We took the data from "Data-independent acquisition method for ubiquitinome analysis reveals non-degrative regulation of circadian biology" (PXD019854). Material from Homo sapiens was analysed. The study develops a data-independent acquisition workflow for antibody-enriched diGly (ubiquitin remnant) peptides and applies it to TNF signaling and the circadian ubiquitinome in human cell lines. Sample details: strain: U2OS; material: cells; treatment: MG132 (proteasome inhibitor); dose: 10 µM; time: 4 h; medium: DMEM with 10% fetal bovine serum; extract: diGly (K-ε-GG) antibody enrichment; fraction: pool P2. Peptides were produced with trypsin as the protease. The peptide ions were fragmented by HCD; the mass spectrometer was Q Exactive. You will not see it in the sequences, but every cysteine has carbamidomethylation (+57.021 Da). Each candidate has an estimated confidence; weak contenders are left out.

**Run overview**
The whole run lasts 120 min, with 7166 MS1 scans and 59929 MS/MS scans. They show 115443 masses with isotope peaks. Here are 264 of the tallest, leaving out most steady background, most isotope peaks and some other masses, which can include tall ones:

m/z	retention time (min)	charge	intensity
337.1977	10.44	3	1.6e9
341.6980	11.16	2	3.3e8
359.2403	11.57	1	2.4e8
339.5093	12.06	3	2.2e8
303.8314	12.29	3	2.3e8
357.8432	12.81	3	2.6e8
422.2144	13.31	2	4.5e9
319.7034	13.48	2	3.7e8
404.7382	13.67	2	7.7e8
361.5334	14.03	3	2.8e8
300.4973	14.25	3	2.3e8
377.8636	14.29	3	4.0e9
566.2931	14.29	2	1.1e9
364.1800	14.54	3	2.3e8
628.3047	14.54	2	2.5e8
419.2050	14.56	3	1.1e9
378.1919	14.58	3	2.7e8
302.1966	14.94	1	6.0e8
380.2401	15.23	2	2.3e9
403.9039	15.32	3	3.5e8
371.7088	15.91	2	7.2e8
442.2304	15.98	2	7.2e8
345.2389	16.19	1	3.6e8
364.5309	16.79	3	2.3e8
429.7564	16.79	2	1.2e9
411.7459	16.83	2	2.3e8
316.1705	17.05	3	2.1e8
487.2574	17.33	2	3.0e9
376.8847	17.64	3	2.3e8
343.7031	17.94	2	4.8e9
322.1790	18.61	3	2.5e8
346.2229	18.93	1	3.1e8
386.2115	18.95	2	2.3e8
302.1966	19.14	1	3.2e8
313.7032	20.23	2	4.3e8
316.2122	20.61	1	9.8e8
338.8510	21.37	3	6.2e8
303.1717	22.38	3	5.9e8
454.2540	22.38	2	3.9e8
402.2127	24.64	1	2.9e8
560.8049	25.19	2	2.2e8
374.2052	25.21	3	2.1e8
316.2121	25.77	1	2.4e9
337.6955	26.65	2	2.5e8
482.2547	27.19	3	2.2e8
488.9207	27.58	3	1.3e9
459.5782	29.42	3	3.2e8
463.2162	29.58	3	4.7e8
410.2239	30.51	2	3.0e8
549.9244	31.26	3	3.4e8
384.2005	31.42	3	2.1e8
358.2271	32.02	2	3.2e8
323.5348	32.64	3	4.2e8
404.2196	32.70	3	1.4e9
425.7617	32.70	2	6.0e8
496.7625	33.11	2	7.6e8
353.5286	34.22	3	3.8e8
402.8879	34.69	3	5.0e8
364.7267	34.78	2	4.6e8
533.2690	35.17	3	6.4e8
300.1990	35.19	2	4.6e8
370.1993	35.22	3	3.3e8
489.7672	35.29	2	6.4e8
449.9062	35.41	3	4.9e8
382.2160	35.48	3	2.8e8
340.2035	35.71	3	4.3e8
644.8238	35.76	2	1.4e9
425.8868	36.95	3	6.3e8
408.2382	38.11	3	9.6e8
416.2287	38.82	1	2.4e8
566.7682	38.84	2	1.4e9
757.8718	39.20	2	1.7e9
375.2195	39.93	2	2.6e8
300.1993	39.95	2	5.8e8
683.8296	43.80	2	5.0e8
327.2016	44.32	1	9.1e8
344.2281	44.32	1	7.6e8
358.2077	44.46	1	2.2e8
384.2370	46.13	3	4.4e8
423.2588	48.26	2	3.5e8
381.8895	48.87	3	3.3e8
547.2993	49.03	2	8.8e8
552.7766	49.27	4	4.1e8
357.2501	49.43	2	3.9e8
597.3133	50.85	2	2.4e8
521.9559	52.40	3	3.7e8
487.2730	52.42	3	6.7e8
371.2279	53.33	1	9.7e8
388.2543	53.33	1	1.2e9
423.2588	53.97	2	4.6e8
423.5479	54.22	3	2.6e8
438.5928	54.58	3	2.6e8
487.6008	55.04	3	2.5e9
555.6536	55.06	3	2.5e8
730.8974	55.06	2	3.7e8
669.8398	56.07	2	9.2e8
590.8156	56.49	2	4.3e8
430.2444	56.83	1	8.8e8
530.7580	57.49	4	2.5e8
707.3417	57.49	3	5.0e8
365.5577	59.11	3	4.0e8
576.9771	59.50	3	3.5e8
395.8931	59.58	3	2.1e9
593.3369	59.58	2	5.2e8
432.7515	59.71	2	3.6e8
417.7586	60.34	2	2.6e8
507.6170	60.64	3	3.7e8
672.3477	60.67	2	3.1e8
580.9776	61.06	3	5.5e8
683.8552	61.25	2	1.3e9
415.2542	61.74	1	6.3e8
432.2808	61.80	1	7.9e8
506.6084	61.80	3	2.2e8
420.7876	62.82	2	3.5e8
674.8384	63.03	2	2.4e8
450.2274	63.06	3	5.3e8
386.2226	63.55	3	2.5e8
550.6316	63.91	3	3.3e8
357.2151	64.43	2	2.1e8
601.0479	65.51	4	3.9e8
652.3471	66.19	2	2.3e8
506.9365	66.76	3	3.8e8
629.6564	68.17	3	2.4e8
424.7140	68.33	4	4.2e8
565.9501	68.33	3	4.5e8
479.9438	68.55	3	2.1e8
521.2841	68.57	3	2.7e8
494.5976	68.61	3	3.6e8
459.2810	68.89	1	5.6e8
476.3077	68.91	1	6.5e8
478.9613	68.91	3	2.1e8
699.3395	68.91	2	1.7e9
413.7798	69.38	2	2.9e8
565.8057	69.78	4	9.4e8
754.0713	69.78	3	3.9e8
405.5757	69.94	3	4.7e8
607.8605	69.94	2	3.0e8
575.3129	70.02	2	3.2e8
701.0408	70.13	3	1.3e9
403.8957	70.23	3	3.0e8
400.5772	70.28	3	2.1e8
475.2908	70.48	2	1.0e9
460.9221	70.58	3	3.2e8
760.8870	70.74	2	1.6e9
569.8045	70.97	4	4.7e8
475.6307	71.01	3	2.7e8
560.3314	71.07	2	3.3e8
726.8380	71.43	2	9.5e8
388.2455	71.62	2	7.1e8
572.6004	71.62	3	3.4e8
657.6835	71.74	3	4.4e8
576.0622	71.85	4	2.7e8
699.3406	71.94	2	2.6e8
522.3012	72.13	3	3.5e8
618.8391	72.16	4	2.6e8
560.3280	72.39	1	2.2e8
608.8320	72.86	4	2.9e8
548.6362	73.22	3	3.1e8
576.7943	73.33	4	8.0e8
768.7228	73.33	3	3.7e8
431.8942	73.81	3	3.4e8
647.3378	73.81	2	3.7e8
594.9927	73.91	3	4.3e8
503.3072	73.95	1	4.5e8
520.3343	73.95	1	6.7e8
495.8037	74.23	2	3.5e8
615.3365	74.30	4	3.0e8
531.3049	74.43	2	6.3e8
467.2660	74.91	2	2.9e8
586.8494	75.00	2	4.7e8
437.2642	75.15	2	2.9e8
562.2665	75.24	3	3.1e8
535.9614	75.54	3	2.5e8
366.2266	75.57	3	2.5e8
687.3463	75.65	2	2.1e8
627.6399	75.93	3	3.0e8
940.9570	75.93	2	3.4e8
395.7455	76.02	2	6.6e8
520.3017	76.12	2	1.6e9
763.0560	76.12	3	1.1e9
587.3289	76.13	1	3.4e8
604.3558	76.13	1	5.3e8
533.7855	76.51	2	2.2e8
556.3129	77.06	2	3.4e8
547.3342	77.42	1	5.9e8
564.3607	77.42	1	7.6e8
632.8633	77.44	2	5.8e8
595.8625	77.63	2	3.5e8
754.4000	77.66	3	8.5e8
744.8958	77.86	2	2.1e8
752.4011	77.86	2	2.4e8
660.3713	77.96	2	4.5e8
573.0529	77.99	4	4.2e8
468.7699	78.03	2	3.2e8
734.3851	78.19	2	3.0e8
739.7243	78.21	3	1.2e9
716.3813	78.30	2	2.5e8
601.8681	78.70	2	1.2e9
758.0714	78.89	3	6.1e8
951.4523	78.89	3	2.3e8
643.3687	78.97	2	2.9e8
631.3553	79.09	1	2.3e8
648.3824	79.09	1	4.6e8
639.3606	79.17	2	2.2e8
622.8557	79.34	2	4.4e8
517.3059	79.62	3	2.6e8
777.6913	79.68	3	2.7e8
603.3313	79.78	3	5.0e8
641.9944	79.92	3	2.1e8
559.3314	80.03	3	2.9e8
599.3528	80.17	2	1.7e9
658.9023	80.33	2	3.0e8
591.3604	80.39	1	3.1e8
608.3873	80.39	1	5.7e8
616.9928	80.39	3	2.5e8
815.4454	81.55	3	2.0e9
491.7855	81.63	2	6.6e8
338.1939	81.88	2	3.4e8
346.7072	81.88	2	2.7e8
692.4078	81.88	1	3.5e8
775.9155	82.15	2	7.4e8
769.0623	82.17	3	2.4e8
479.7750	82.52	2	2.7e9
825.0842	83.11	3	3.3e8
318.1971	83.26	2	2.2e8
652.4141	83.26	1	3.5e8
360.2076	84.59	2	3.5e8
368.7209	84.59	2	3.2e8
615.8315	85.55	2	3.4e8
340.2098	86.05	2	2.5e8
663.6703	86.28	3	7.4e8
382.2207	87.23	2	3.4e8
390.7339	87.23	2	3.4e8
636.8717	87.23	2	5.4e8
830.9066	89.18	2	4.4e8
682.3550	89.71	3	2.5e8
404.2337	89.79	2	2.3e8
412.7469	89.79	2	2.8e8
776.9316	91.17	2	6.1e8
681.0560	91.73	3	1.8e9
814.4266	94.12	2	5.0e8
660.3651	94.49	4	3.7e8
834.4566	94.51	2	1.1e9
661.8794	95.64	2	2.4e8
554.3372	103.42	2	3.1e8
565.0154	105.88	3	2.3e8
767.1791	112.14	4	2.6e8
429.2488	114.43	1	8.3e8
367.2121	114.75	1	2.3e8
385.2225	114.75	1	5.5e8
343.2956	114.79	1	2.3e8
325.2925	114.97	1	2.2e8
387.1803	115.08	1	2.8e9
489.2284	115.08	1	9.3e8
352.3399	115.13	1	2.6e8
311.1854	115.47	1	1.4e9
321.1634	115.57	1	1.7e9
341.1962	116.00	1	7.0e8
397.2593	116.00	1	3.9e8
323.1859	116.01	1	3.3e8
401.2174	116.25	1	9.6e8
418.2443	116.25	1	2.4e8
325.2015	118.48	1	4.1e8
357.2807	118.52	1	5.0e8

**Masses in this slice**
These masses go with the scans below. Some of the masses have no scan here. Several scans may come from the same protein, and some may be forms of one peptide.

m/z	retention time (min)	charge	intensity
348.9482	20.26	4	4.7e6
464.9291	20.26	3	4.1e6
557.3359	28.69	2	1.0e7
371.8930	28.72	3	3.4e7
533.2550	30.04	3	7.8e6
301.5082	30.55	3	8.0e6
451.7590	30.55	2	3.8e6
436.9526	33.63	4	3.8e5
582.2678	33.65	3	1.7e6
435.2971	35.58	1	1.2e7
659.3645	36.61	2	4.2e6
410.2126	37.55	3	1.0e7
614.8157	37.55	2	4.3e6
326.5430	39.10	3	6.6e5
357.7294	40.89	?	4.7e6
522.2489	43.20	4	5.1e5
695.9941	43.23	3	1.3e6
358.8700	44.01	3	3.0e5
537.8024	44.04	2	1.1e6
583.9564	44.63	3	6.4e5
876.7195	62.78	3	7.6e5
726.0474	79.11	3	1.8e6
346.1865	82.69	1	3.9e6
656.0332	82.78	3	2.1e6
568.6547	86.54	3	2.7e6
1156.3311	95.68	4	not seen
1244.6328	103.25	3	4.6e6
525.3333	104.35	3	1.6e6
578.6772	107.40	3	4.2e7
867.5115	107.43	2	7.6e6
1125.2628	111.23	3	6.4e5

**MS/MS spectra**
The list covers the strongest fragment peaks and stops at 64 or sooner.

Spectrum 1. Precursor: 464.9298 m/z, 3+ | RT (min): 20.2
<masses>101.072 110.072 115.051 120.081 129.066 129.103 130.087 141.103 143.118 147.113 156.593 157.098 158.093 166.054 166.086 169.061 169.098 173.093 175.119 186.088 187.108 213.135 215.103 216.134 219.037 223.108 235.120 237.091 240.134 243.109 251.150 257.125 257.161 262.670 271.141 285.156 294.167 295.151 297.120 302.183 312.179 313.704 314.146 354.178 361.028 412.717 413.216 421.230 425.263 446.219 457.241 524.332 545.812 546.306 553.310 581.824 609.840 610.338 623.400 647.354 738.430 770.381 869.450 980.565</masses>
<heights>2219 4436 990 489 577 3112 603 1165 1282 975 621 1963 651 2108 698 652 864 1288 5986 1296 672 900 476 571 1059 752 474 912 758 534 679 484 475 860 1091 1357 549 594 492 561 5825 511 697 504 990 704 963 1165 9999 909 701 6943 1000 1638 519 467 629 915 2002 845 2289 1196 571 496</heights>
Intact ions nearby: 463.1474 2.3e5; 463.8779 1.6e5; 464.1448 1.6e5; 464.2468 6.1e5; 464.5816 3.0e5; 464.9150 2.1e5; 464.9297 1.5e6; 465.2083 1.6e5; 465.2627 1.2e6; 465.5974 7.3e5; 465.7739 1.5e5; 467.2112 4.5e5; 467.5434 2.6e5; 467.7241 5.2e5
Top hit: VGQQK(gg)DVVIHR (high)
Source protein: Transcription termination factor 2 (TTF2, Q9UNY4)
Assigned peaks: 101.072: imm. Q, 110.072: imm. H, 129.103: a2, 156.593: y2++, 157.098: b2, 158.093: y1-NH3, 175.119: y1, 186.088: internal-GQ, 187.108: internal-DV-CO, 213.135: y3++, 215.103: internal-DV, 251.150: internal-IH, 257.125: internal-QQ, 257.161: a3, 262.670: y4++, 285.156: b3, 294.167: y2-H2O, 295.151: y2-NH3, 312.179: y2, 314.146: internal-GQQ, 413.216: b4, 425.263: y3, 457.241: internal-K(gg)DV, 524.332: y4, 545.812: y8-H2O++, 546.306: y8-NH3++, 609.840: b10++, 610.338: y9-NH3++, 623.400: y5, 647.354: y10++, 738.430: y6, 770.381: b6, 869.450: b7, 980.565: y7

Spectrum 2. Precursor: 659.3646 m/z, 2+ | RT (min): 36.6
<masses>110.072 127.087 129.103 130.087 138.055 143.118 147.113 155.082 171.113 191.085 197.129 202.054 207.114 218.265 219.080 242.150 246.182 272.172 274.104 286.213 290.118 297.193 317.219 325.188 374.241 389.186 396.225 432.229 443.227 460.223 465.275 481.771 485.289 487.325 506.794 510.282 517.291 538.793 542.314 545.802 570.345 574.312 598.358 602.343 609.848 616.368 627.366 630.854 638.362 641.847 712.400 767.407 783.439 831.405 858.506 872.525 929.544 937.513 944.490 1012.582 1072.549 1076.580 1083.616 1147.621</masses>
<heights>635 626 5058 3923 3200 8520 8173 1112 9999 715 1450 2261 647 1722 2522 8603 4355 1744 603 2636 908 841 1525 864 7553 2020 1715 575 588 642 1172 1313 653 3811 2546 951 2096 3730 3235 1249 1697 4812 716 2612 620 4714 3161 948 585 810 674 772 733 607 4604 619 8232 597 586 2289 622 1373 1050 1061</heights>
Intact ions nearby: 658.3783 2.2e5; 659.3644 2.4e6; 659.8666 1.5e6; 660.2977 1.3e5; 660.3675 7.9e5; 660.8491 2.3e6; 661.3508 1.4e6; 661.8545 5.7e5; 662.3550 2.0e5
Top hit: K(gg)AM(ox)LQEQVLK (medium)
Source protein: Interferon-inducible GTPase 5 (IRGC, Q6NXR0), if the peptide is right
Assigned peaks: 129.103: y1-H2O, 130.087: y1-NH3, 147.113: y1, 487.325: y4, 598.358: y5-H2O, 616.368: y5, 627.366: p-CH4SO++, 638.362: b5-CH4SO, 767.407: b6-CH4SO, 831.405: b6

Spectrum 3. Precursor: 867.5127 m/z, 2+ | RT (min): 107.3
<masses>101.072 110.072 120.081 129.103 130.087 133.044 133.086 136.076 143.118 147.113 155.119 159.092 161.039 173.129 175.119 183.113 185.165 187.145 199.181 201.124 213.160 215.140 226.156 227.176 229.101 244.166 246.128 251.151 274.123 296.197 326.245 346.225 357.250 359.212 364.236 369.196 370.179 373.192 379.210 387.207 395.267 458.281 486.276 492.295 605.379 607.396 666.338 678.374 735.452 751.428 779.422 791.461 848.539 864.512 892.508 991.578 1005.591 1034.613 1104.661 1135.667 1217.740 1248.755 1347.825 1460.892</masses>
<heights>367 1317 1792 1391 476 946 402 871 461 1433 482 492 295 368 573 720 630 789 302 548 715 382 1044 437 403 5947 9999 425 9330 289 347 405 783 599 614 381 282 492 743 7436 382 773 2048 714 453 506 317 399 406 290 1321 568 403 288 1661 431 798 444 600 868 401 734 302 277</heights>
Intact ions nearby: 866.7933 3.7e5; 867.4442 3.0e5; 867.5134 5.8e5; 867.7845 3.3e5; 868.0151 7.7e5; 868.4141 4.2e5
Top hit: CILVITWIQHLIPK (high)
Source protein: Proteasome activator complex subunit 2 (PSME2, Q9UL46)
Assigned peaks: 101.072: imm. Q, 110.072: imm. H, 129.103: y1-H2O, 130.087: y1-NH3, 133.044: a1, 147.113: y1, 159.092: imm. W, 185.165: internal-LV-CO, 187.145: internal-IT-CO, 199.181: internal-IL-CO, 213.160: internal-LV, 215.140: internal-IT, 226.156: y2-H2O, 227.176: internal-IL, 244.166: y2, 246.128: a2, 251.151: internal-HL, 274.123: b2, 326.245: internal-ILV, 357.250: y3, 359.212: a3, 364.236: internal-HLI, 369.196: b3-H2O, 379.210: internal-IQH, 387.207: b3, 458.281: a4, 486.276: b4, 492.295: internal-IQHL, 607.396: y5, 735.452: y6, 848.539: y7, 1034.613: y8, 1135.667: y9, 1248.755: y10, 1347.825: y11, 1460.892: y12

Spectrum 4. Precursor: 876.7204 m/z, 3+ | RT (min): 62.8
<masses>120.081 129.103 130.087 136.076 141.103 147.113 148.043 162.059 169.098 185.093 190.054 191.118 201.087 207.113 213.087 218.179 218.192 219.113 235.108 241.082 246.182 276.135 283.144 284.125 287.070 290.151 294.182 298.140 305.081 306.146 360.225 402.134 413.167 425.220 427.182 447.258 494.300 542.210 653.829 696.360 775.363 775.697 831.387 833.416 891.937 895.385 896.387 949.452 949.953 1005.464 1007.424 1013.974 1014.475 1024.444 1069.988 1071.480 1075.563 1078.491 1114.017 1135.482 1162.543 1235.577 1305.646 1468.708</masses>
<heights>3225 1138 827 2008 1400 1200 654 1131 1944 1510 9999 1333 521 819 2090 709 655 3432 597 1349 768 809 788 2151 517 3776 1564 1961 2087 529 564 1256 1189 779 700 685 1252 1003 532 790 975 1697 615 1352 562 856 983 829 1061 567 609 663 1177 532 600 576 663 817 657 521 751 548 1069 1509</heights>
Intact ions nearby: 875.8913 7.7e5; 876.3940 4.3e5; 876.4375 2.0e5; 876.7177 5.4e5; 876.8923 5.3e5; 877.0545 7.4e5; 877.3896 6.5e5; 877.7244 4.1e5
Top hit: no reliable match

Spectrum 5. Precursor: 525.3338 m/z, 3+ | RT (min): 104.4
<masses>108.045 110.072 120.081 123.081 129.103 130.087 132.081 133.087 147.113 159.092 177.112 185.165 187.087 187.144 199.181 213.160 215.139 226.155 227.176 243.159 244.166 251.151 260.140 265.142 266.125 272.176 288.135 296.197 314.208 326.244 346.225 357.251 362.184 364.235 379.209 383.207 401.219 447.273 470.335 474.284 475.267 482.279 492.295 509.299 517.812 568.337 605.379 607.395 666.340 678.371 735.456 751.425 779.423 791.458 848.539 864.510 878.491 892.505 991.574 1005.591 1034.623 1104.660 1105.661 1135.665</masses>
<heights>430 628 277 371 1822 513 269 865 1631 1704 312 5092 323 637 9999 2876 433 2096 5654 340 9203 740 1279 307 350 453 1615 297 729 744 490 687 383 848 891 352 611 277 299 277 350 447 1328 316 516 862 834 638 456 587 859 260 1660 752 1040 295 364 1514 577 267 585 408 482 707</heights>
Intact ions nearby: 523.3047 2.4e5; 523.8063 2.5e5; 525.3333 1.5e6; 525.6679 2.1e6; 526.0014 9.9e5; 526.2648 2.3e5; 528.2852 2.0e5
Relative to scan 3, the neutral mass is about 160.03 Da lighter. The peaks in common include that scan's y1, y2, y3, y5, y6, y7, y8 and y9. Shifted by that mass: scan 3's b3 to 227.176 (b2 here), b4 to 326.244 (b3 here).
Top hit: ILVITWIQHLIPK (high)
Source protein: Proteasome activator complex subunit 2 (PSME2, Q9UL46)
Assigned peaks: 110.072: imm. H, 129.103: y1-H2O, 130.087: y1-NH3, 147.113: y1, 159.092: imm. W, 185.165: internal-LV-CO, 187.144: internal-IT-CO, 199.181: a2, 213.160: internal-LV, 215.139: internal-IT, 226.155: y2-H2O, 227.176: b2, 244.166: y2, 251.151: internal-HL, 260.140: internal-TW-CO, 266.125: internal-QH, 288.135: internal-TW, 296.197: internal-VIT-H2O, 314.208: internal-VIT, 326.244: b3, 357.251: y3, 364.235: internal-HLI, 379.209: internal-IQH, 383.207: internal-ITW-H2O, 401.219: internal-ITW, 470.335: y4, 492.295: internal-IQHL, 509.299: y8-NH3++, 517.812: y8++, 568.337: y9++, 607.395: y5, 735.456: y6, 848.539: y7, 1034.623: y8, 1104.660: b9, 1105.661: b9 isotope, 1135.665: y9

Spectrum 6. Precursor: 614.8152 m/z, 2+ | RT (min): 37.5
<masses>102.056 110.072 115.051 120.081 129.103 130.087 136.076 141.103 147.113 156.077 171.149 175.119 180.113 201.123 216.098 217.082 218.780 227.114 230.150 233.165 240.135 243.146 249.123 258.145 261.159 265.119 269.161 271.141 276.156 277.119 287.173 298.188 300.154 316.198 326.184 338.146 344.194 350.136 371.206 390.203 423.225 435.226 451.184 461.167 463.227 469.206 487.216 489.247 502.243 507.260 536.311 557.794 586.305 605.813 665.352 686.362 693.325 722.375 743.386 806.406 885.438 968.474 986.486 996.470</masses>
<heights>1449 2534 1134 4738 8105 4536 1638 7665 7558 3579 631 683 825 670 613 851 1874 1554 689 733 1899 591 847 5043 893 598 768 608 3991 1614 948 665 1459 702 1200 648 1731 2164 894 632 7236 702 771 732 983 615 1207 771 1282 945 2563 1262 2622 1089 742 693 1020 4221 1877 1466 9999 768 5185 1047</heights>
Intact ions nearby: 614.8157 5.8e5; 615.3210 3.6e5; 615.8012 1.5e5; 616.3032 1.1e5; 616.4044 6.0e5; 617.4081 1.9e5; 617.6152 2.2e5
Top hit: K(gg)TYGEIFEK (high)
Source protein: NADH dehydrogenase [ubiquinone] 1 subunit C2 (NDUFC2, O95298)
Assigned peaks: 102.056: imm. E, 120.081: imm. F, 129.103: y1-H2O, 130.087: y1-NH3, 136.076: imm. Y, 147.113: y1, 233.165: internal-IF-CO, 249.123: internal-FE-CO, 258.145: y2-H2O, 261.159: internal-IF, 265.119: internal-TY, 276.156: y2, 277.119: internal-FE, 300.154: internal-GEI, 316.198: a2, 326.184: b2-H2O, 344.194: b2, 350.136: internal-YGE, 390.203: internal-EIF, 423.225: y3, 451.184: internal-TYGE, 489.247: b3-H2O, 507.260: b3, 536.311: y4, 605.813: p-H2O++, 665.352: y5, 693.325: b5, 722.375: y6, 806.406: b6, 885.438: y7, 968.474: y8-H2O, 986.486: y8

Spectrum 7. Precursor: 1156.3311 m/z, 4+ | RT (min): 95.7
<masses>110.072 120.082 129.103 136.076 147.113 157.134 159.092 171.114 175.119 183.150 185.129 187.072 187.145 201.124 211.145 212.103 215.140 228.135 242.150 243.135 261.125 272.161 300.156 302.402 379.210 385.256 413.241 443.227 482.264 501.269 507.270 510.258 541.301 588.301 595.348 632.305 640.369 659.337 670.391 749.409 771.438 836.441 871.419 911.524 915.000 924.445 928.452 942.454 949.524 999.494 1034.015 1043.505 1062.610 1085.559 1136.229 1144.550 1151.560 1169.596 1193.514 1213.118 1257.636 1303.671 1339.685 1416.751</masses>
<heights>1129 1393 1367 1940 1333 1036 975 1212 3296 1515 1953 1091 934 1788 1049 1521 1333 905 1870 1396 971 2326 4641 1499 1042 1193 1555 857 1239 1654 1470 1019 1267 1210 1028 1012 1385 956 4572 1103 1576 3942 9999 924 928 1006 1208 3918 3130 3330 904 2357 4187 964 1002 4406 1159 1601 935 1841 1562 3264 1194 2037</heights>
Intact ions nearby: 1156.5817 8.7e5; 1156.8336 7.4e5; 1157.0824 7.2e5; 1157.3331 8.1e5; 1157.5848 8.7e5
Top hit: LGELQVSLALEPLSETYDSYHPLPTTDM(ox)TENVLLSK(gg)QGFR (fairly high)
Source protein: C2 domain-containing protein 3 (C2CD3, Q4AC94)
Assigned peaks: 110.072: imm. H, 120.082: imm. F, 136.076: imm. Y, 171.114: b2, 175.119: y1, 272.161: a3, 300.156: b3, 379.210: y3, 413.241: b4, 507.270: y4, 541.301: b5, 640.369: b6, 749.409: y5, 836.441: y6, 911.524: b9, 949.524: y7, 1034.015: y17++, 1062.610: y8

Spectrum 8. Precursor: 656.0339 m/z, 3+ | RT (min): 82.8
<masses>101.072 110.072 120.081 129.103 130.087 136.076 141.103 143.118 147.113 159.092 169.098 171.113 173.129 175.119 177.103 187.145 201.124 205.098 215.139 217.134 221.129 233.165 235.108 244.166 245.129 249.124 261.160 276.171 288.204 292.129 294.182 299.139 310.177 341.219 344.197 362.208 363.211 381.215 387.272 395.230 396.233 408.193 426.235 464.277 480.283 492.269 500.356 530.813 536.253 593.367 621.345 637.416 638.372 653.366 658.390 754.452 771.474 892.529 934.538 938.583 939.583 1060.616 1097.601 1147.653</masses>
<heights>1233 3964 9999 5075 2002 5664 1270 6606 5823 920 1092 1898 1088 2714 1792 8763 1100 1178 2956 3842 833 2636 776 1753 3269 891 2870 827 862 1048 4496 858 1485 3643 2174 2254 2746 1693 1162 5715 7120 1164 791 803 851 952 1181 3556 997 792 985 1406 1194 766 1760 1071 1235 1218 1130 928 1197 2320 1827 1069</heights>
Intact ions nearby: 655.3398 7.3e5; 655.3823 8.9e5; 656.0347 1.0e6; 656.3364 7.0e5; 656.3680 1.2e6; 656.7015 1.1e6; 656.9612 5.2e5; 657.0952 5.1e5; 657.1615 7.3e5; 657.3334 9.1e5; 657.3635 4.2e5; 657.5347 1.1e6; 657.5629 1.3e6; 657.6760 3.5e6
Top hit: GLPFYAGLSPAGK(gg)LVAYK (high)
Source protein: MAX gene-associated protein (MGA, Q8IWI9)
Assigned peaks: 120.081: imm. F, 129.103: y1-H2O, 130.087: y1-NH3, 136.076: imm. Y, 143.118: a2, 147.113: y1, 171.113: b2, 292.129: internal-YAG, 310.177: y2, 381.215: y3, 408.193: internal-PFY, 480.283: y4, 530.813: y9++, 536.253: internal-PFYAG, 593.367: y5, 892.529: y7, 1060.616: y9, 1147.653: y10

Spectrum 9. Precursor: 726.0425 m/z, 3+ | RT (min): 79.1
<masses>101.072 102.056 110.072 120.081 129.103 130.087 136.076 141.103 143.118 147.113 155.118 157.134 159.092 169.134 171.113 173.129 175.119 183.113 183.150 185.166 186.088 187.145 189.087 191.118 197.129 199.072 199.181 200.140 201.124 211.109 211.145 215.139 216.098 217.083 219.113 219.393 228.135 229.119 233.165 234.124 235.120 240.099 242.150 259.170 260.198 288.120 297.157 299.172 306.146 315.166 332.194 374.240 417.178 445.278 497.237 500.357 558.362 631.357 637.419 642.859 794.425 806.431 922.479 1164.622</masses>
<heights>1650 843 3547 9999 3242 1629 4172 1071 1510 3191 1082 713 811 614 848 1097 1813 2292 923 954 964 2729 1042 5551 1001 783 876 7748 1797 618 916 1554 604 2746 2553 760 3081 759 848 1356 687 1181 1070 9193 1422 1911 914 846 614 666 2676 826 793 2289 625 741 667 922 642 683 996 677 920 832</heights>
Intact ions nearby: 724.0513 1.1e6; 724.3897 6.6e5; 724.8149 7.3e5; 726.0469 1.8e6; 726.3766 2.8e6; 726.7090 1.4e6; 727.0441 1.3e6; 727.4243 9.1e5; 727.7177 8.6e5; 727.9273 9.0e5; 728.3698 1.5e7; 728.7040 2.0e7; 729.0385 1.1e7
Top hit: AFSEIQGLTDQADK(gg)LIGQK (medium)
Source protein: MAX gene-associated protein (MGA, Q8IWI9), if the peptide is right
Assigned peaks: 101.072: imm. Q, 102.056: imm. E, 120.081: imm. F, 129.103: y1-H2O, 130.087: y1-NH3, 147.113: y1, 191.118: a2, 219.113: b2, 299.172: internal-IQG, 306.146: b3, 315.166: y3-NH3, 332.194: y3, 417.178: b4-H2O, 445.278: y4, 558.362: y5

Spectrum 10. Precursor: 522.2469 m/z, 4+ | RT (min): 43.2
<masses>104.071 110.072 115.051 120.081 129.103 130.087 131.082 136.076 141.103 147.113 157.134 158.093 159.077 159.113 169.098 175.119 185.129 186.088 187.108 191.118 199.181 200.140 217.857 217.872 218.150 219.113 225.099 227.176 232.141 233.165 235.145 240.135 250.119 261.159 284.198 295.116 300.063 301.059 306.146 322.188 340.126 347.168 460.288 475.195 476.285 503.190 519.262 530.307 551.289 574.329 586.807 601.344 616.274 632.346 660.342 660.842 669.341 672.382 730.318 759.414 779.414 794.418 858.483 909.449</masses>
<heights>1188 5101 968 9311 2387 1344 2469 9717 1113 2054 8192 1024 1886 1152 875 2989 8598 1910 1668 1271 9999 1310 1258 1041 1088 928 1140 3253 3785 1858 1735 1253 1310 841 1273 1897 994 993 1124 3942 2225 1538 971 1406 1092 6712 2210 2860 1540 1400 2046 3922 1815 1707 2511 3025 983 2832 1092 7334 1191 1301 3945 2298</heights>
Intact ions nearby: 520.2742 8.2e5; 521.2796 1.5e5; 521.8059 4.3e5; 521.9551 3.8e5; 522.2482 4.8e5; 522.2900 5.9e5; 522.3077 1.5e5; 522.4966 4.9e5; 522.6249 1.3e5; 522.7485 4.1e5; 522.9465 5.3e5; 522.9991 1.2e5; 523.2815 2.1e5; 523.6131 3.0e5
Top hit: HSDYINANYVDGYNK(gg)AK (high)
Source protein: Receptor-type tyrosine-protein phosphatase gamma (PTPRG, P23470)
Assigned peaks: 110.072: imm. H, 129.103: y1-H2O, 130.087: y1-NH3, 136.076: imm. Y, 147.113: y1, 200.140: y2-H2O, 218.150: y2, 225.099: b2, 340.126: b3, 460.288: y3, 475.195: a4, 503.190: b4, 574.329: y4, 616.274: b5, 730.318: b6, 794.418: y6, 909.449: y7

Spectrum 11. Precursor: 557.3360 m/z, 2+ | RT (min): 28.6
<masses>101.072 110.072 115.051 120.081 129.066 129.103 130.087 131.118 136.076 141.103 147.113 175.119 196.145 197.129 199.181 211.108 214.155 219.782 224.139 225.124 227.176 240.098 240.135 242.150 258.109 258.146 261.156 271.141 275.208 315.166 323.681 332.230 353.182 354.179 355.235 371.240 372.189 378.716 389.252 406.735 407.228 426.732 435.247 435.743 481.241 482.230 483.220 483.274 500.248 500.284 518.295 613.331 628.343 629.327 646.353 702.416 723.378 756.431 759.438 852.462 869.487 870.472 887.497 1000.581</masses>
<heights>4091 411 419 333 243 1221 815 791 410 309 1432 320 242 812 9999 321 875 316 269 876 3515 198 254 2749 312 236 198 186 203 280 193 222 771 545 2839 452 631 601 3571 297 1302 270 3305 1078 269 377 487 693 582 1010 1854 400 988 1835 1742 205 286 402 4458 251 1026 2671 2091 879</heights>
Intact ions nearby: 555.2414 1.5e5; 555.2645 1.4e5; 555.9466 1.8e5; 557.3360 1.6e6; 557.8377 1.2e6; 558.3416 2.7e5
Top hit: ILQLQEK(gg)K (high)
Source protein: Transcription termination factor 2 (TTF2, Q9UNY4)
Assigned peaks: 101.072: imm. Q, 129.103: y1-H2O, 130.087: y1-NH3, 147.113: y1, 199.181: a2, 214.155: internal-LQ-CO, 227.176: b2, 240.098: internal-QE-H2O, 242.150: internal-LQ, 258.109: internal-QE, 315.166: y4-NH3++, 323.681: y4++, 354.179: internal-EK(gg)-H2O, 355.235: b3, 371.240: y2-H2O, 372.189: internal-EK(gg), 389.252: y2, 435.247: y6-H2O++, 435.743: y6-NH3++, 500.248: internal-QEK(gg), 500.284: y3-H2O, 518.295: y3, 613.331: internal-LQEK(gg), 628.343: y4-H2O, 629.327: y4-NH3, 646.353: y4, 759.438: y5, 869.487: y6-H2O, 870.472: y6-NH3, 887.497: y6, 1000.581: y7

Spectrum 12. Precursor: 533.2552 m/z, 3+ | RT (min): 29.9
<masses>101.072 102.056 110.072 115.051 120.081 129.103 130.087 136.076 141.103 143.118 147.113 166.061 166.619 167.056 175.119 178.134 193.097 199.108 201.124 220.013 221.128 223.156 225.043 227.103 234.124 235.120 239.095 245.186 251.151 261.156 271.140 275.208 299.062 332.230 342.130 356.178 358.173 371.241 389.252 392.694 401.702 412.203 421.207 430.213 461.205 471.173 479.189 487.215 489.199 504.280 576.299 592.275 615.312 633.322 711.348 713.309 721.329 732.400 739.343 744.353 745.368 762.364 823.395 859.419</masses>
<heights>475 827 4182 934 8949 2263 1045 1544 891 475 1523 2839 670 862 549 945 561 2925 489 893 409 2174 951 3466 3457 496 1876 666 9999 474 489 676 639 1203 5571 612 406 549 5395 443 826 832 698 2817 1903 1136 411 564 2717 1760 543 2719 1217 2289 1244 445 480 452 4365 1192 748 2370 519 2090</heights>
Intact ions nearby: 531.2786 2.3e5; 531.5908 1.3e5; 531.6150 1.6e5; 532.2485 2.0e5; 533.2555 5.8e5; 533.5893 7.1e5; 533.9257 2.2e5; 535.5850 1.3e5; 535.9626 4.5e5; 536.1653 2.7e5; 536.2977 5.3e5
Top hit: LHPEDFPEEDK(gg)K (high)
Source protein: NADH dehydrogenase [ubiquinone] 1 subunit C2 (NDUFC2, O95298)
Assigned peaks: 102.056: imm. E, 110.072: imm. H, 120.081: imm. F, 129.103: y1-H2O, 130.087: y1-NH3, 147.113: y1, 199.108: internal-PE-CO, 223.156: a2, 227.103: internal-PE, 235.120: internal-HP, 251.151: b2, 342.130: internal-PED, 358.173: internal-DK(gg), 371.241: y2-H2O, 389.252: y2, 421.207: y6-H2O++, 430.213: y6++, 471.173: internal-PEED, 479.189: internal-HPED, 487.215: internal-EDK(gg), 489.199: internal-PEDF, 504.280: y3, 592.275: b5, 615.312: y4-H2O, 633.322: y4, 711.348: a6, 713.309: internal-PEEDK(gg), 721.329: b6-H2O, 739.343: b6, 744.353: y5-H2O, 762.364: y5, 859.419: y6

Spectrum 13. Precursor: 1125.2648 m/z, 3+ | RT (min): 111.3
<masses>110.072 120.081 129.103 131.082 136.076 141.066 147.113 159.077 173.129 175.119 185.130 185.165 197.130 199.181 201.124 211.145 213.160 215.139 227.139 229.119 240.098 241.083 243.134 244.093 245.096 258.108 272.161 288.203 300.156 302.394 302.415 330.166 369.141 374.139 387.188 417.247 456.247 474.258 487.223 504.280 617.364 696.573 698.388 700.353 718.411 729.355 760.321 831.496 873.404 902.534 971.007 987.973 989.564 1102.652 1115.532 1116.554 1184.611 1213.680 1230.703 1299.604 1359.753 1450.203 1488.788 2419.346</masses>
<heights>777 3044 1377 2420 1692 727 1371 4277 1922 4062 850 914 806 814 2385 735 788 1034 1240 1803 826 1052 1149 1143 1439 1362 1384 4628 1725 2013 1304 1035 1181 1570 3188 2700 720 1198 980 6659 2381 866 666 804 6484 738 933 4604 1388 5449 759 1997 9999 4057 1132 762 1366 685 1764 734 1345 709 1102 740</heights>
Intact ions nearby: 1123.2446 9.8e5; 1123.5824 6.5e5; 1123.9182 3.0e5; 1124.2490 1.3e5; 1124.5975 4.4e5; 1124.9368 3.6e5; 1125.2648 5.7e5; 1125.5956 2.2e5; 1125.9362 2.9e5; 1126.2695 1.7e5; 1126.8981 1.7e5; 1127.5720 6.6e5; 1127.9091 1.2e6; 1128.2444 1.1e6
Top hit: SALDPM(ox)ELK(gg)GEGLVLSLEEQLSALTLSELR picked at isotope +2 (high)
Source protein: Transcription termination factor 2 (TTF2, Q9UNY4)
Assigned peaks: 131.082: a2, 141.066: b2-H2O, 159.077: b2, 173.129: internal-LS-CO, 175.119: y1, 185.130: internal-AL, 185.165: internal-LV-CO, 197.130: internal-LT-H2O, 201.124: internal-LS, 213.160: internal-LV, 215.139: internal-LT, 229.119: internal-LD, 240.098: internal-EQ-H2O, 243.134: internal-EL, 244.093: internal-GEG, 245.096: internal-PM(ox), 258.108: internal-EQ, 272.161: b3, 288.203: y2, 300.156: internal-ALD, 330.166: internal-SLE, 374.139: internal-PM(ox)E, 387.188: b4, 417.247: y3, 487.223: internal-PM(ox)EL, 504.280: y4, 617.364: y5, 718.411: y6, 760.321: b7, 831.496: y7, 873.404: b8, 902.534: y8, 989.564: y9, 1102.652: y10, 1213.680: y11-NH3, 1230.703: y11, 1359.753: y12, 1488.788: y13

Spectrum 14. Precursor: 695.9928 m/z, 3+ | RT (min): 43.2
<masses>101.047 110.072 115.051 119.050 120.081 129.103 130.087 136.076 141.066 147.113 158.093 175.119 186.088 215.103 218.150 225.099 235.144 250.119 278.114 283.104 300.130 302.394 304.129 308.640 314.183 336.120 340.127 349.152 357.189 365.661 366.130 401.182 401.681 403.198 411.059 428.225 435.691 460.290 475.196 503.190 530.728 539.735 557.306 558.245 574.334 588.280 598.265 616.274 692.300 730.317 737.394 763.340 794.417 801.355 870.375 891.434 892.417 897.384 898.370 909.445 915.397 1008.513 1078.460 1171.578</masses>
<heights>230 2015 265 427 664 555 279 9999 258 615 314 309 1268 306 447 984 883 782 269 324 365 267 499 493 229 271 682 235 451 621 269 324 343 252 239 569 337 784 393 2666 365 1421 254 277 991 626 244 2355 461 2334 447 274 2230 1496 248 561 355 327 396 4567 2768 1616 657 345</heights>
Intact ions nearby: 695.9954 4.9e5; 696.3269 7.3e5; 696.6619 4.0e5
The same neutral mass as scan 10, in a different charge state and at about the same time. The peaks in common include scan 10's b5, b6, y1, y2, y3, y4, y6 and y7.
Top hit: HSDYINANYVDGYNK(gg)AK (high)
Source protein: Receptor-type tyrosine-protein phosphatase gamma (PTPRG, P23470)
Assigned peaks: 110.072: imm. H, 129.103: y1-H2O, 130.087: y1-NH3, 136.076: imm. Y, 147.113: y1, 158.093: internal-NA-CO, 186.088: internal-NA, 215.103: internal-VD, 218.150: y2, 225.099: b2, 250.119: internal-NY-CO, 278.114: internal-NY, 300.130: internal-NAN, 308.640: b5++, 314.183: internal-K(gg)A, 336.120: internal-DGY, 340.127: b3, 349.152: internal-ANY, 357.189: internal-NK(gg), 365.661: b6++, 366.130: internal-SDY, 401.182: b7++, 428.225: internal-NK(gg)A, 460.290: y3, 475.196: a4, 503.190: b4, 530.728: b9-H2O++, 539.735: b9++, 557.306: y4-NH3, 574.334: y4, 588.280: a5, 598.265: b5-H2O, 616.274: b5, 730.317: b6, 737.394: y5, 794.417: y6, 801.355: b7, 891.434: y7-H2O, 892.417: y7-NH3, 897.384: b8-H2O, 898.370: b8-NH3, 909.445: y7, 915.397: b8, 1008.513: y8, 1078.460: b9, 1171.578: y9

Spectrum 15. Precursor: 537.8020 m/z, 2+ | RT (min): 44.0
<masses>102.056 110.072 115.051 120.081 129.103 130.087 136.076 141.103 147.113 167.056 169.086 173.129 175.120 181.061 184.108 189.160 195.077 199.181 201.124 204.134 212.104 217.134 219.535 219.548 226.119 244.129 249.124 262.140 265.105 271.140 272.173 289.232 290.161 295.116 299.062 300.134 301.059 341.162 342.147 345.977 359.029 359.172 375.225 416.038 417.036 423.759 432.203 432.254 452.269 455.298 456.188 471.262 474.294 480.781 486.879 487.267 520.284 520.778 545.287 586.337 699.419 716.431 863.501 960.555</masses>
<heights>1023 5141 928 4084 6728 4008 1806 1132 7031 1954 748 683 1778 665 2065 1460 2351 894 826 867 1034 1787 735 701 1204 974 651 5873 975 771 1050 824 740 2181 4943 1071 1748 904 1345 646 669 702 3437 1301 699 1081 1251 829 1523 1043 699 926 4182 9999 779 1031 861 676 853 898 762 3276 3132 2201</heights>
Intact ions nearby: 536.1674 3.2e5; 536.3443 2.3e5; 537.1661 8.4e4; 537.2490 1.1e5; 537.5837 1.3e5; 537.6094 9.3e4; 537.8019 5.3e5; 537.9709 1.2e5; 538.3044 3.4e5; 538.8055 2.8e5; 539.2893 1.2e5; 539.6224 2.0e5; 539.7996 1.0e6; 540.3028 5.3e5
Top hit: NPFK(gg)VLDK (high)
Source protein: Transcription termination factor 2 (TTF2, Q9UNY4)
Assigned peaks: 120.081: imm. F, 129.103: y1-H2O, 130.087: y1-NH3, 147.113: y1, 184.108: a2, 195.077: b2-NH3, 212.104: b2, 244.129: y2-H2O, 262.140: y2, 341.162: b3-H2O, 342.147: b3-NH3, 359.172: b3, 375.225: y3, 432.254: y6++, 455.298: internal-K(gg)VL, 474.294: y4, 480.781: y7++, 487.267: internal-PFK(gg), 586.337: internal-PFK(gg)V, 699.419: internal-PFK(gg)VL, 716.431: y5, 863.501: y6, 960.555: y7

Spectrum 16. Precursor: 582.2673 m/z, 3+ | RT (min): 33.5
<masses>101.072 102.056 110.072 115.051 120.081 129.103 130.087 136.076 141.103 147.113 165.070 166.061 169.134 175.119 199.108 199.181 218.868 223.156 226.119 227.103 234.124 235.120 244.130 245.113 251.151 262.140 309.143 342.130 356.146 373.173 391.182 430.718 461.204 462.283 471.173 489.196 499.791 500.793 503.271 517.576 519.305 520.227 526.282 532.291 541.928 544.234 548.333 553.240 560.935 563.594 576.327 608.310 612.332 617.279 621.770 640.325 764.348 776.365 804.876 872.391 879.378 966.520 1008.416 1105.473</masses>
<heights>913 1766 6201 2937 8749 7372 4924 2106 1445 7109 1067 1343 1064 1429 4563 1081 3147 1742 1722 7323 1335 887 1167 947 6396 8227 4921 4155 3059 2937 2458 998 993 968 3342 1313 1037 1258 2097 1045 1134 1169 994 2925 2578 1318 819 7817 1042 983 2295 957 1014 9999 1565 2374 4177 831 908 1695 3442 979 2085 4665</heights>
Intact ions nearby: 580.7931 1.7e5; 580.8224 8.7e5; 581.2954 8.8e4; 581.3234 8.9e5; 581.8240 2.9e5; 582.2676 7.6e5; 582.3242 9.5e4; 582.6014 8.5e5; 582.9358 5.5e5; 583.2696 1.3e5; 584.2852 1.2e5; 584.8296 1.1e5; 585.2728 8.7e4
Top hit: M(ox)K(gg)LHPEDFPEEDK (high)
Source protein: NADH dehydrogenase [ubiquinone] 1 subunit C2 (NDUFC2, O95298)
Assigned peaks: 102.056: imm. E, 110.072: imm. H, 120.081: imm. F, 129.103: y1-H2O, 130.087: y1-NH3, 147.113: y1, 199.108: internal-PE-CO, 223.156: internal-LH-CO, 227.103: internal-PE, 235.120: internal-HP, 244.130: y2-H2O, 245.113: y2-NH3, 251.151: internal-LH, 262.140: y2, 309.143: y5++, 342.130: internal-PED, 356.146: internal-PEE, 373.173: y3-H2O, 391.182: y3, 471.173: internal-PEED, 489.196: internal-PEDF, 503.271: b3, 520.227: y4, 544.234: y9-H2O++, 553.240: y9++, 560.935: p-CH4SO+++, 576.327: b4-CH4SO, 612.332: a4, 617.279: y5, 621.770: y10++, 640.325: b4, 764.348: y6, 879.378: y7, 1008.416: y8, 1105.473: y9

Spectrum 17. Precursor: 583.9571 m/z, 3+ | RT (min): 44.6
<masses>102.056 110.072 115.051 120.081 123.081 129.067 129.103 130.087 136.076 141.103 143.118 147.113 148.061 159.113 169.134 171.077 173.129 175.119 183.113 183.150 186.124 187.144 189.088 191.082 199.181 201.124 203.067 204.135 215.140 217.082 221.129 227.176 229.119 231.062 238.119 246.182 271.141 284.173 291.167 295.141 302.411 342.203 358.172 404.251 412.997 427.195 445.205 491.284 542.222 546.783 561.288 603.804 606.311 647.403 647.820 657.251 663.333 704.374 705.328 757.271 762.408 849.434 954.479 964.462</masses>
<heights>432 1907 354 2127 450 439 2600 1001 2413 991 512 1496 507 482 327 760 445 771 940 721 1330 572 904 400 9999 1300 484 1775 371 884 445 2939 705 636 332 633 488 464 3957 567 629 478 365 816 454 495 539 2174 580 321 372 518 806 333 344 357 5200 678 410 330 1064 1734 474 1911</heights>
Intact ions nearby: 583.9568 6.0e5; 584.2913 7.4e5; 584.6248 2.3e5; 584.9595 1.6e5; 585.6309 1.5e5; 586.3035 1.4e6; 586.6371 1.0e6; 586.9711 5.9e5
Top hit: ILDDSK(gg)DSVGDSLSGK (high)
Source protein: MAX gene-associated protein (MGA, Q8IWI9)
Assigned peaks: 129.103: y1-H2O, 130.087: y1-NH3, 147.113: y1, 173.129: internal-SL-CO, 183.113: internal-SL-H2O, 186.124: y2-H2O, 199.181: a2, 201.124: internal-SL, 203.067: internal-DS, 204.135: y2, 227.176: b2, 229.119: internal-LD, 231.062: internal-DD, 291.167: y3, 342.203: b3, 358.172: internal-K(gg)D, 404.251: y4, 427.195: internal-DSK(gg)-H2O, 445.205: internal-DSK(gg), 491.284: y5, 603.804: y11++, 606.311: y6, 663.333: y7, 762.408: y8, 849.434: y9, 964.462: y10

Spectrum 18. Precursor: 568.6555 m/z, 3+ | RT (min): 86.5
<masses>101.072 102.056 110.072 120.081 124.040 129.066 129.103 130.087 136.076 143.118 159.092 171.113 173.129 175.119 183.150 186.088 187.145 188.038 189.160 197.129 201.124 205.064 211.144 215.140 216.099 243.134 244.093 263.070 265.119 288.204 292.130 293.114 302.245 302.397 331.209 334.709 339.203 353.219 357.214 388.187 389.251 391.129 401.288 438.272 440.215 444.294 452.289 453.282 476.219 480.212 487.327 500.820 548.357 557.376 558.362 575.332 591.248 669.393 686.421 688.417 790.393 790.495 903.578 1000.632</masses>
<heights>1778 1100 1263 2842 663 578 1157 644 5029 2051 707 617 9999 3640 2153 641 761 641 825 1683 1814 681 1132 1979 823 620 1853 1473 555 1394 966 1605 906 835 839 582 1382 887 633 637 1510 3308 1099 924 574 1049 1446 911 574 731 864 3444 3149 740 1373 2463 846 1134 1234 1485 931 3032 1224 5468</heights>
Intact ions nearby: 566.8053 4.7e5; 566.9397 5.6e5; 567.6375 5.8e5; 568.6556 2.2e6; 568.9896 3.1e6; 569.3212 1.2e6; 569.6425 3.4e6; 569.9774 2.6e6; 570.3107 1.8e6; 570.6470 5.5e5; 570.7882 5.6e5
Top hit: SLM(ox)DQIPIK(gg)FLIR (high)
Source protein: Integrator complex subunit 2 (INTS2, Q9H0H0)
Assigned peaks: 101.072: imm. Q, 120.081: imm. F, 173.129: a2, 175.119: y1, 201.124: b2, 288.204: y2, 339.203: internal-QIP, 391.129: internal-M(ox)DQ, 401.288: y3, 452.289: y6++, 453.282: internal-PIK(gg), 500.820: y7++, 548.357: y4, 591.248: b5, 790.495: y5, 903.578: y6, 1000.632: y7

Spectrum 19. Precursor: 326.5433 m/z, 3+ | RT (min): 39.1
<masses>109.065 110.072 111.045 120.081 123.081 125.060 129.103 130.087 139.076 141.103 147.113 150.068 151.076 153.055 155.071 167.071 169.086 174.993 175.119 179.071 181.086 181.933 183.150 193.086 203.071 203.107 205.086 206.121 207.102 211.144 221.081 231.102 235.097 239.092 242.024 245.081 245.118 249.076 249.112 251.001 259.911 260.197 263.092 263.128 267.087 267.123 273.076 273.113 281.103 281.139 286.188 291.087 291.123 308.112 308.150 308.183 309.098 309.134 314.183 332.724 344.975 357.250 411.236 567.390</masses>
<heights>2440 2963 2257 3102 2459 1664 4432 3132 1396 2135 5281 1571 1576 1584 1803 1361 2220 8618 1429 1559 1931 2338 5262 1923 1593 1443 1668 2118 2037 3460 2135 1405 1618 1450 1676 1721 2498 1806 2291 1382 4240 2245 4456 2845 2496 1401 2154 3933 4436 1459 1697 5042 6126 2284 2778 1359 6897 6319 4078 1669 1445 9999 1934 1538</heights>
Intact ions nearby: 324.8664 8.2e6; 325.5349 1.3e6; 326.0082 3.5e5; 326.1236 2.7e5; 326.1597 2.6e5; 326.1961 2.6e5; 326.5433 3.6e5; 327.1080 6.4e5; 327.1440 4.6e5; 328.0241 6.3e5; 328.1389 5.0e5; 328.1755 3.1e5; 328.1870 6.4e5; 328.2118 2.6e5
Top hit: K(gg)APPIPLK (high)
Source protein: MAX gene-associated protein (MGA, Q8IWI9)
Assigned peaks: 129.103: y1-H2O, 130.087: y1-NH3, 147.113: y1, 206.121: b3++, 260.197: y2, 286.188: a2, 314.183: b2, 332.724: y6++, 357.250: y3, 411.236: b3, 567.390: y5

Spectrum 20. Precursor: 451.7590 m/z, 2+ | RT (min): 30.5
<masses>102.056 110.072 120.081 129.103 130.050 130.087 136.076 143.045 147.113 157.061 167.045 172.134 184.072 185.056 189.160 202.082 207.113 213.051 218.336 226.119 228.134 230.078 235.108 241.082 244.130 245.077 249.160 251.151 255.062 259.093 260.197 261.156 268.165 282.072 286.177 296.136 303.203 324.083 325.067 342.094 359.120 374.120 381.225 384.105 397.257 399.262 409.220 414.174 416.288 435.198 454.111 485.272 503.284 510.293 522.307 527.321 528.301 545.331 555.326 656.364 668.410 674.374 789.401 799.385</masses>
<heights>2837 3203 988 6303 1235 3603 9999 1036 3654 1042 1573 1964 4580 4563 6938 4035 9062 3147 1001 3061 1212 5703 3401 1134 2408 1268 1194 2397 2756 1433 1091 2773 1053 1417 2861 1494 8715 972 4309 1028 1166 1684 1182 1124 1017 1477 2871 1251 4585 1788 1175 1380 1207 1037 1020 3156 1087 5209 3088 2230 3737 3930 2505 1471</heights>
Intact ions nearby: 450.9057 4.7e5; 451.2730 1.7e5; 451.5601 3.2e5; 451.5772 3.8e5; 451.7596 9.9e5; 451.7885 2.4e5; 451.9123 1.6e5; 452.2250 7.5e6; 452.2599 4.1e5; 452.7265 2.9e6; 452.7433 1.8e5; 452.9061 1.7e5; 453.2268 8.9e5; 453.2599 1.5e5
Top hit: AYLSAHLK (fairly high)
Source protein: Integrator complex subunit 2 (INTS2, Q9H0H0)
Assigned peaks: 110.072: imm. H, 129.103: y1-H2O, 130.087: y1-NH3, 136.076: imm. Y, 147.113: y1, 207.113: a2, 235.108: b2, 260.197: y2, 296.136: internal-SAH, 397.257: y3, 409.220: internal-LSAH, 555.326: y5, 668.410: y6

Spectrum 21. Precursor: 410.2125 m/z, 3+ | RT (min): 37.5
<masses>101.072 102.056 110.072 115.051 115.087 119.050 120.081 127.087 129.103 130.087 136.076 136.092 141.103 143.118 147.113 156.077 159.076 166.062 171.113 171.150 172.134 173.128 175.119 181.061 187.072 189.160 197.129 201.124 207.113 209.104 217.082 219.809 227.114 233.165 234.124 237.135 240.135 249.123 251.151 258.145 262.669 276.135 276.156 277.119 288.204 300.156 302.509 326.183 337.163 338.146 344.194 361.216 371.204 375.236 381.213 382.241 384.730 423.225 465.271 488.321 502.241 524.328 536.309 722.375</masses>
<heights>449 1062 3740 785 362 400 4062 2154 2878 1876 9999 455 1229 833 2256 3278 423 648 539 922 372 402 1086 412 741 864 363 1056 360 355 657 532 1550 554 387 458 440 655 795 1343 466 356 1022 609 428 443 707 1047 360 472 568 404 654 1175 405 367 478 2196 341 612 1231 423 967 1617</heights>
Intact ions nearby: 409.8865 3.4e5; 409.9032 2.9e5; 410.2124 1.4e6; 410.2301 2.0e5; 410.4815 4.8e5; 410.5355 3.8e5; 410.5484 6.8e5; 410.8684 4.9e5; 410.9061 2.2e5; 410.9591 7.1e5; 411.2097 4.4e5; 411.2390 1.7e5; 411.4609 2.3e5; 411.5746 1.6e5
Same neutral mass as scan 6, in a different charge state and at about the same time. The peaks in common include scan 6's b2, y1, y2, y3, y4 and y6.
Top hit: K(gg)TYGEIFEK (high)
Source protein: NADH dehydrogenase [ubiquinone] 1 subunit C2 (NDUFC2, O95298)
Assigned peaks: 102.056: imm. E, 120.081: imm. F, 129.103: y1-H2O, 130.087: y1-NH3, 136.076: imm. Y, 147.113: y1, 258.145: y2-H2O, 276.156: y2, 300.156: internal-GEI, 326.183: b2-H2O, 344.194: b2, 423.225: y3, 536.309: y4, 722.375: y6

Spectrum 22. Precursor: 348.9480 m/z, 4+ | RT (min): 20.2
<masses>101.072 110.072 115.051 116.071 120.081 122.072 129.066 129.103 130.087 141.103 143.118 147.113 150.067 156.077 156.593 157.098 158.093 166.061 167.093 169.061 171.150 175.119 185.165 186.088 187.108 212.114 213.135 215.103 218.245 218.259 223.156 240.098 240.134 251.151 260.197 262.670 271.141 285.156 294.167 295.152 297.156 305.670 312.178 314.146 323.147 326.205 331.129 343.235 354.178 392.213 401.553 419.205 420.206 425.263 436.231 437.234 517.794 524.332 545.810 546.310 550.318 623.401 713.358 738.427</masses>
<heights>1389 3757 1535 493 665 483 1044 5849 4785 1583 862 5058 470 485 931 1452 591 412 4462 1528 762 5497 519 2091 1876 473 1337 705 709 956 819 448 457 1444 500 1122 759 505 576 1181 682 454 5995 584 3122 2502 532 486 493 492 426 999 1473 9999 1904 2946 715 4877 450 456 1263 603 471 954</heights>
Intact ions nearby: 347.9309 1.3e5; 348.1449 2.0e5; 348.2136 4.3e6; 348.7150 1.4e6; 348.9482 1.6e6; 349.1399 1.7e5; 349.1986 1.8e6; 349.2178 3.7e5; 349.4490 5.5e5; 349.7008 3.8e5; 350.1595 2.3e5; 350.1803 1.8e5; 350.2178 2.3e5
Same neutral mass as scan 1, at another charge and at about the same time. The peaks in common include scan 1's y2, y2++, y3, y3++, y4, y4++, y5 and y6.
Top hit: VGQQK(gg)DVVIHR (high)
Source protein: Transcription termination factor 2 (TTF2, Q9UNY4)
Assigned peaks: 101.072: imm. Q, 110.072: imm. H, 129.103: a2, 156.593: y2++, 157.098: b2, 158.093: y1-NH3, 175.119: y1, 186.088: internal-GQ, 187.108: internal-DV-CO, 213.135: y3++, 215.103: internal-DV, 223.156: internal-IH-CO, 251.151: internal-IH, 262.670: y4++, 285.156: b3, 294.167: y2-H2O, 295.152: y2-NH3, 312.178: y2, 314.146: internal-GQQ, 425.263: y3, 524.332: y4, 545.810: y8-H2O++, 546.310: y8-H2O++ isotope, 623.401: y5, 738.427: y6

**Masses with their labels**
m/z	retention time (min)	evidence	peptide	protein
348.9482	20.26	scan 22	VGQQK(gg)DVVIHR	TTF2
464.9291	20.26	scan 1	VGQQK(gg)DVVIHR	TTF2
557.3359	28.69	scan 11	ILQLQEK(gg)K	TTF2
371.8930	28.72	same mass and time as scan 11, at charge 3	ILQLQEK(gg)K	TTF2
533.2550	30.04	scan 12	LHPEDFPEEDK(gg)K	NDUFC2
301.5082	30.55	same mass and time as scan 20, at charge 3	AYLSAHLK	INTS2
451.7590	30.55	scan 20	AYLSAHLK	INTS2
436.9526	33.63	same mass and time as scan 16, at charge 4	M(ox)K(gg)LHPEDFPEEDK	NDUFC2
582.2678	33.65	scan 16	M(ox)K(gg)LHPEDFPEEDK	NDUFC2
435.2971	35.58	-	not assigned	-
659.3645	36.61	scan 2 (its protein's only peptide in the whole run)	K(gg)AM(ox)LQEQVLK (uncertain)	IRGC, if the peptide is right (rests on one peptide)
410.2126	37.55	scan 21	K(gg)TYGEIFEK	NDUFC2
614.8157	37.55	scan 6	K(gg)TYGEIFEK	NDUFC2
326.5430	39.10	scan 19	K(gg)APPIPLK	MGA
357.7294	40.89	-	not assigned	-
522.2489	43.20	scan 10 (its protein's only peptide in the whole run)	HSDYINANYVDGYNK(gg)AK	PTPRG (rests on one peptide)
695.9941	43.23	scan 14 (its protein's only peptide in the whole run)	HSDYINANYVDGYNK(gg)AK	PTPRG (rests on one peptide)
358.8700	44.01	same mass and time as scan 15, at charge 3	NPFK(gg)VLDK	TTF2
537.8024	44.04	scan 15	NPFK(gg)VLDK	TTF2
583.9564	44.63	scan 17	ILDDSK(gg)DSVGDSLSGK	MGA
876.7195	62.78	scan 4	not assigned	-
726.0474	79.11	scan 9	AFSEIQGLTDQADK(gg)LIGQK (uncertain)	MGA, if the peptide is right
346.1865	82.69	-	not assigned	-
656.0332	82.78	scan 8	GLPFYAGLSPAGK(gg)LVAYK	MGA
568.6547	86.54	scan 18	SLM(ox)DQIPIK(gg)FLIR	INTS2
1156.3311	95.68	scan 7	LGELQVSLALEPLSETYDSYHPLPTTDM(ox)TENVLLSK(gg)QGFR	C2CD3
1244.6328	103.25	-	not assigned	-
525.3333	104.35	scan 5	ILVITWIQHLIPK	PSME2
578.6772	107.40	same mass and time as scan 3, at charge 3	CILVITWIQHLIPK	PSME2
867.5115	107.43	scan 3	CILVITWIQHLIPK	PSME2
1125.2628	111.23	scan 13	SALDPM(ox)ELK(gg)GEGLVLSLEEQLSALTLSELR picked at isotope +2	TTF2

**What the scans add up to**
- Scans 1, 11, 13, 15 and 22: 4 peptides of Transcription termination factor 2 (TTF2, Q9UNY4). These scans cover residues 124-131, 935-964, 1105-1115 and 1126-1133 of its 1162 residues.
- Scans 3 and 5: 2 peptides of Proteasome activator complex subunit 2 (PSME2, Q9UL46). These scans cover residues 118-131 of its 239 residues.
- Scans 6, 12, 16 and 21: 3 peptides of NADH dehydrogenase [ubiquinone] 1 subunit C2 (NDUFC2, O95298). These scans cover residues 93-114 of its 119 residues.
- Scans 8, 17 and 19: 3 peptides of MAX gene-associated protein (MGA, Q8IWI9). These scans cover residues 565-580, 1449-1466 and 2397-2404 of its 3065 residues. Scan 9 may belong here too.
- Scans 18 and 20: 2 peptides of Integrator complex subunit 2 (INTS2, Q9H0H0). These scans cover residues 682-694 and 890-897 of its 1204 residues.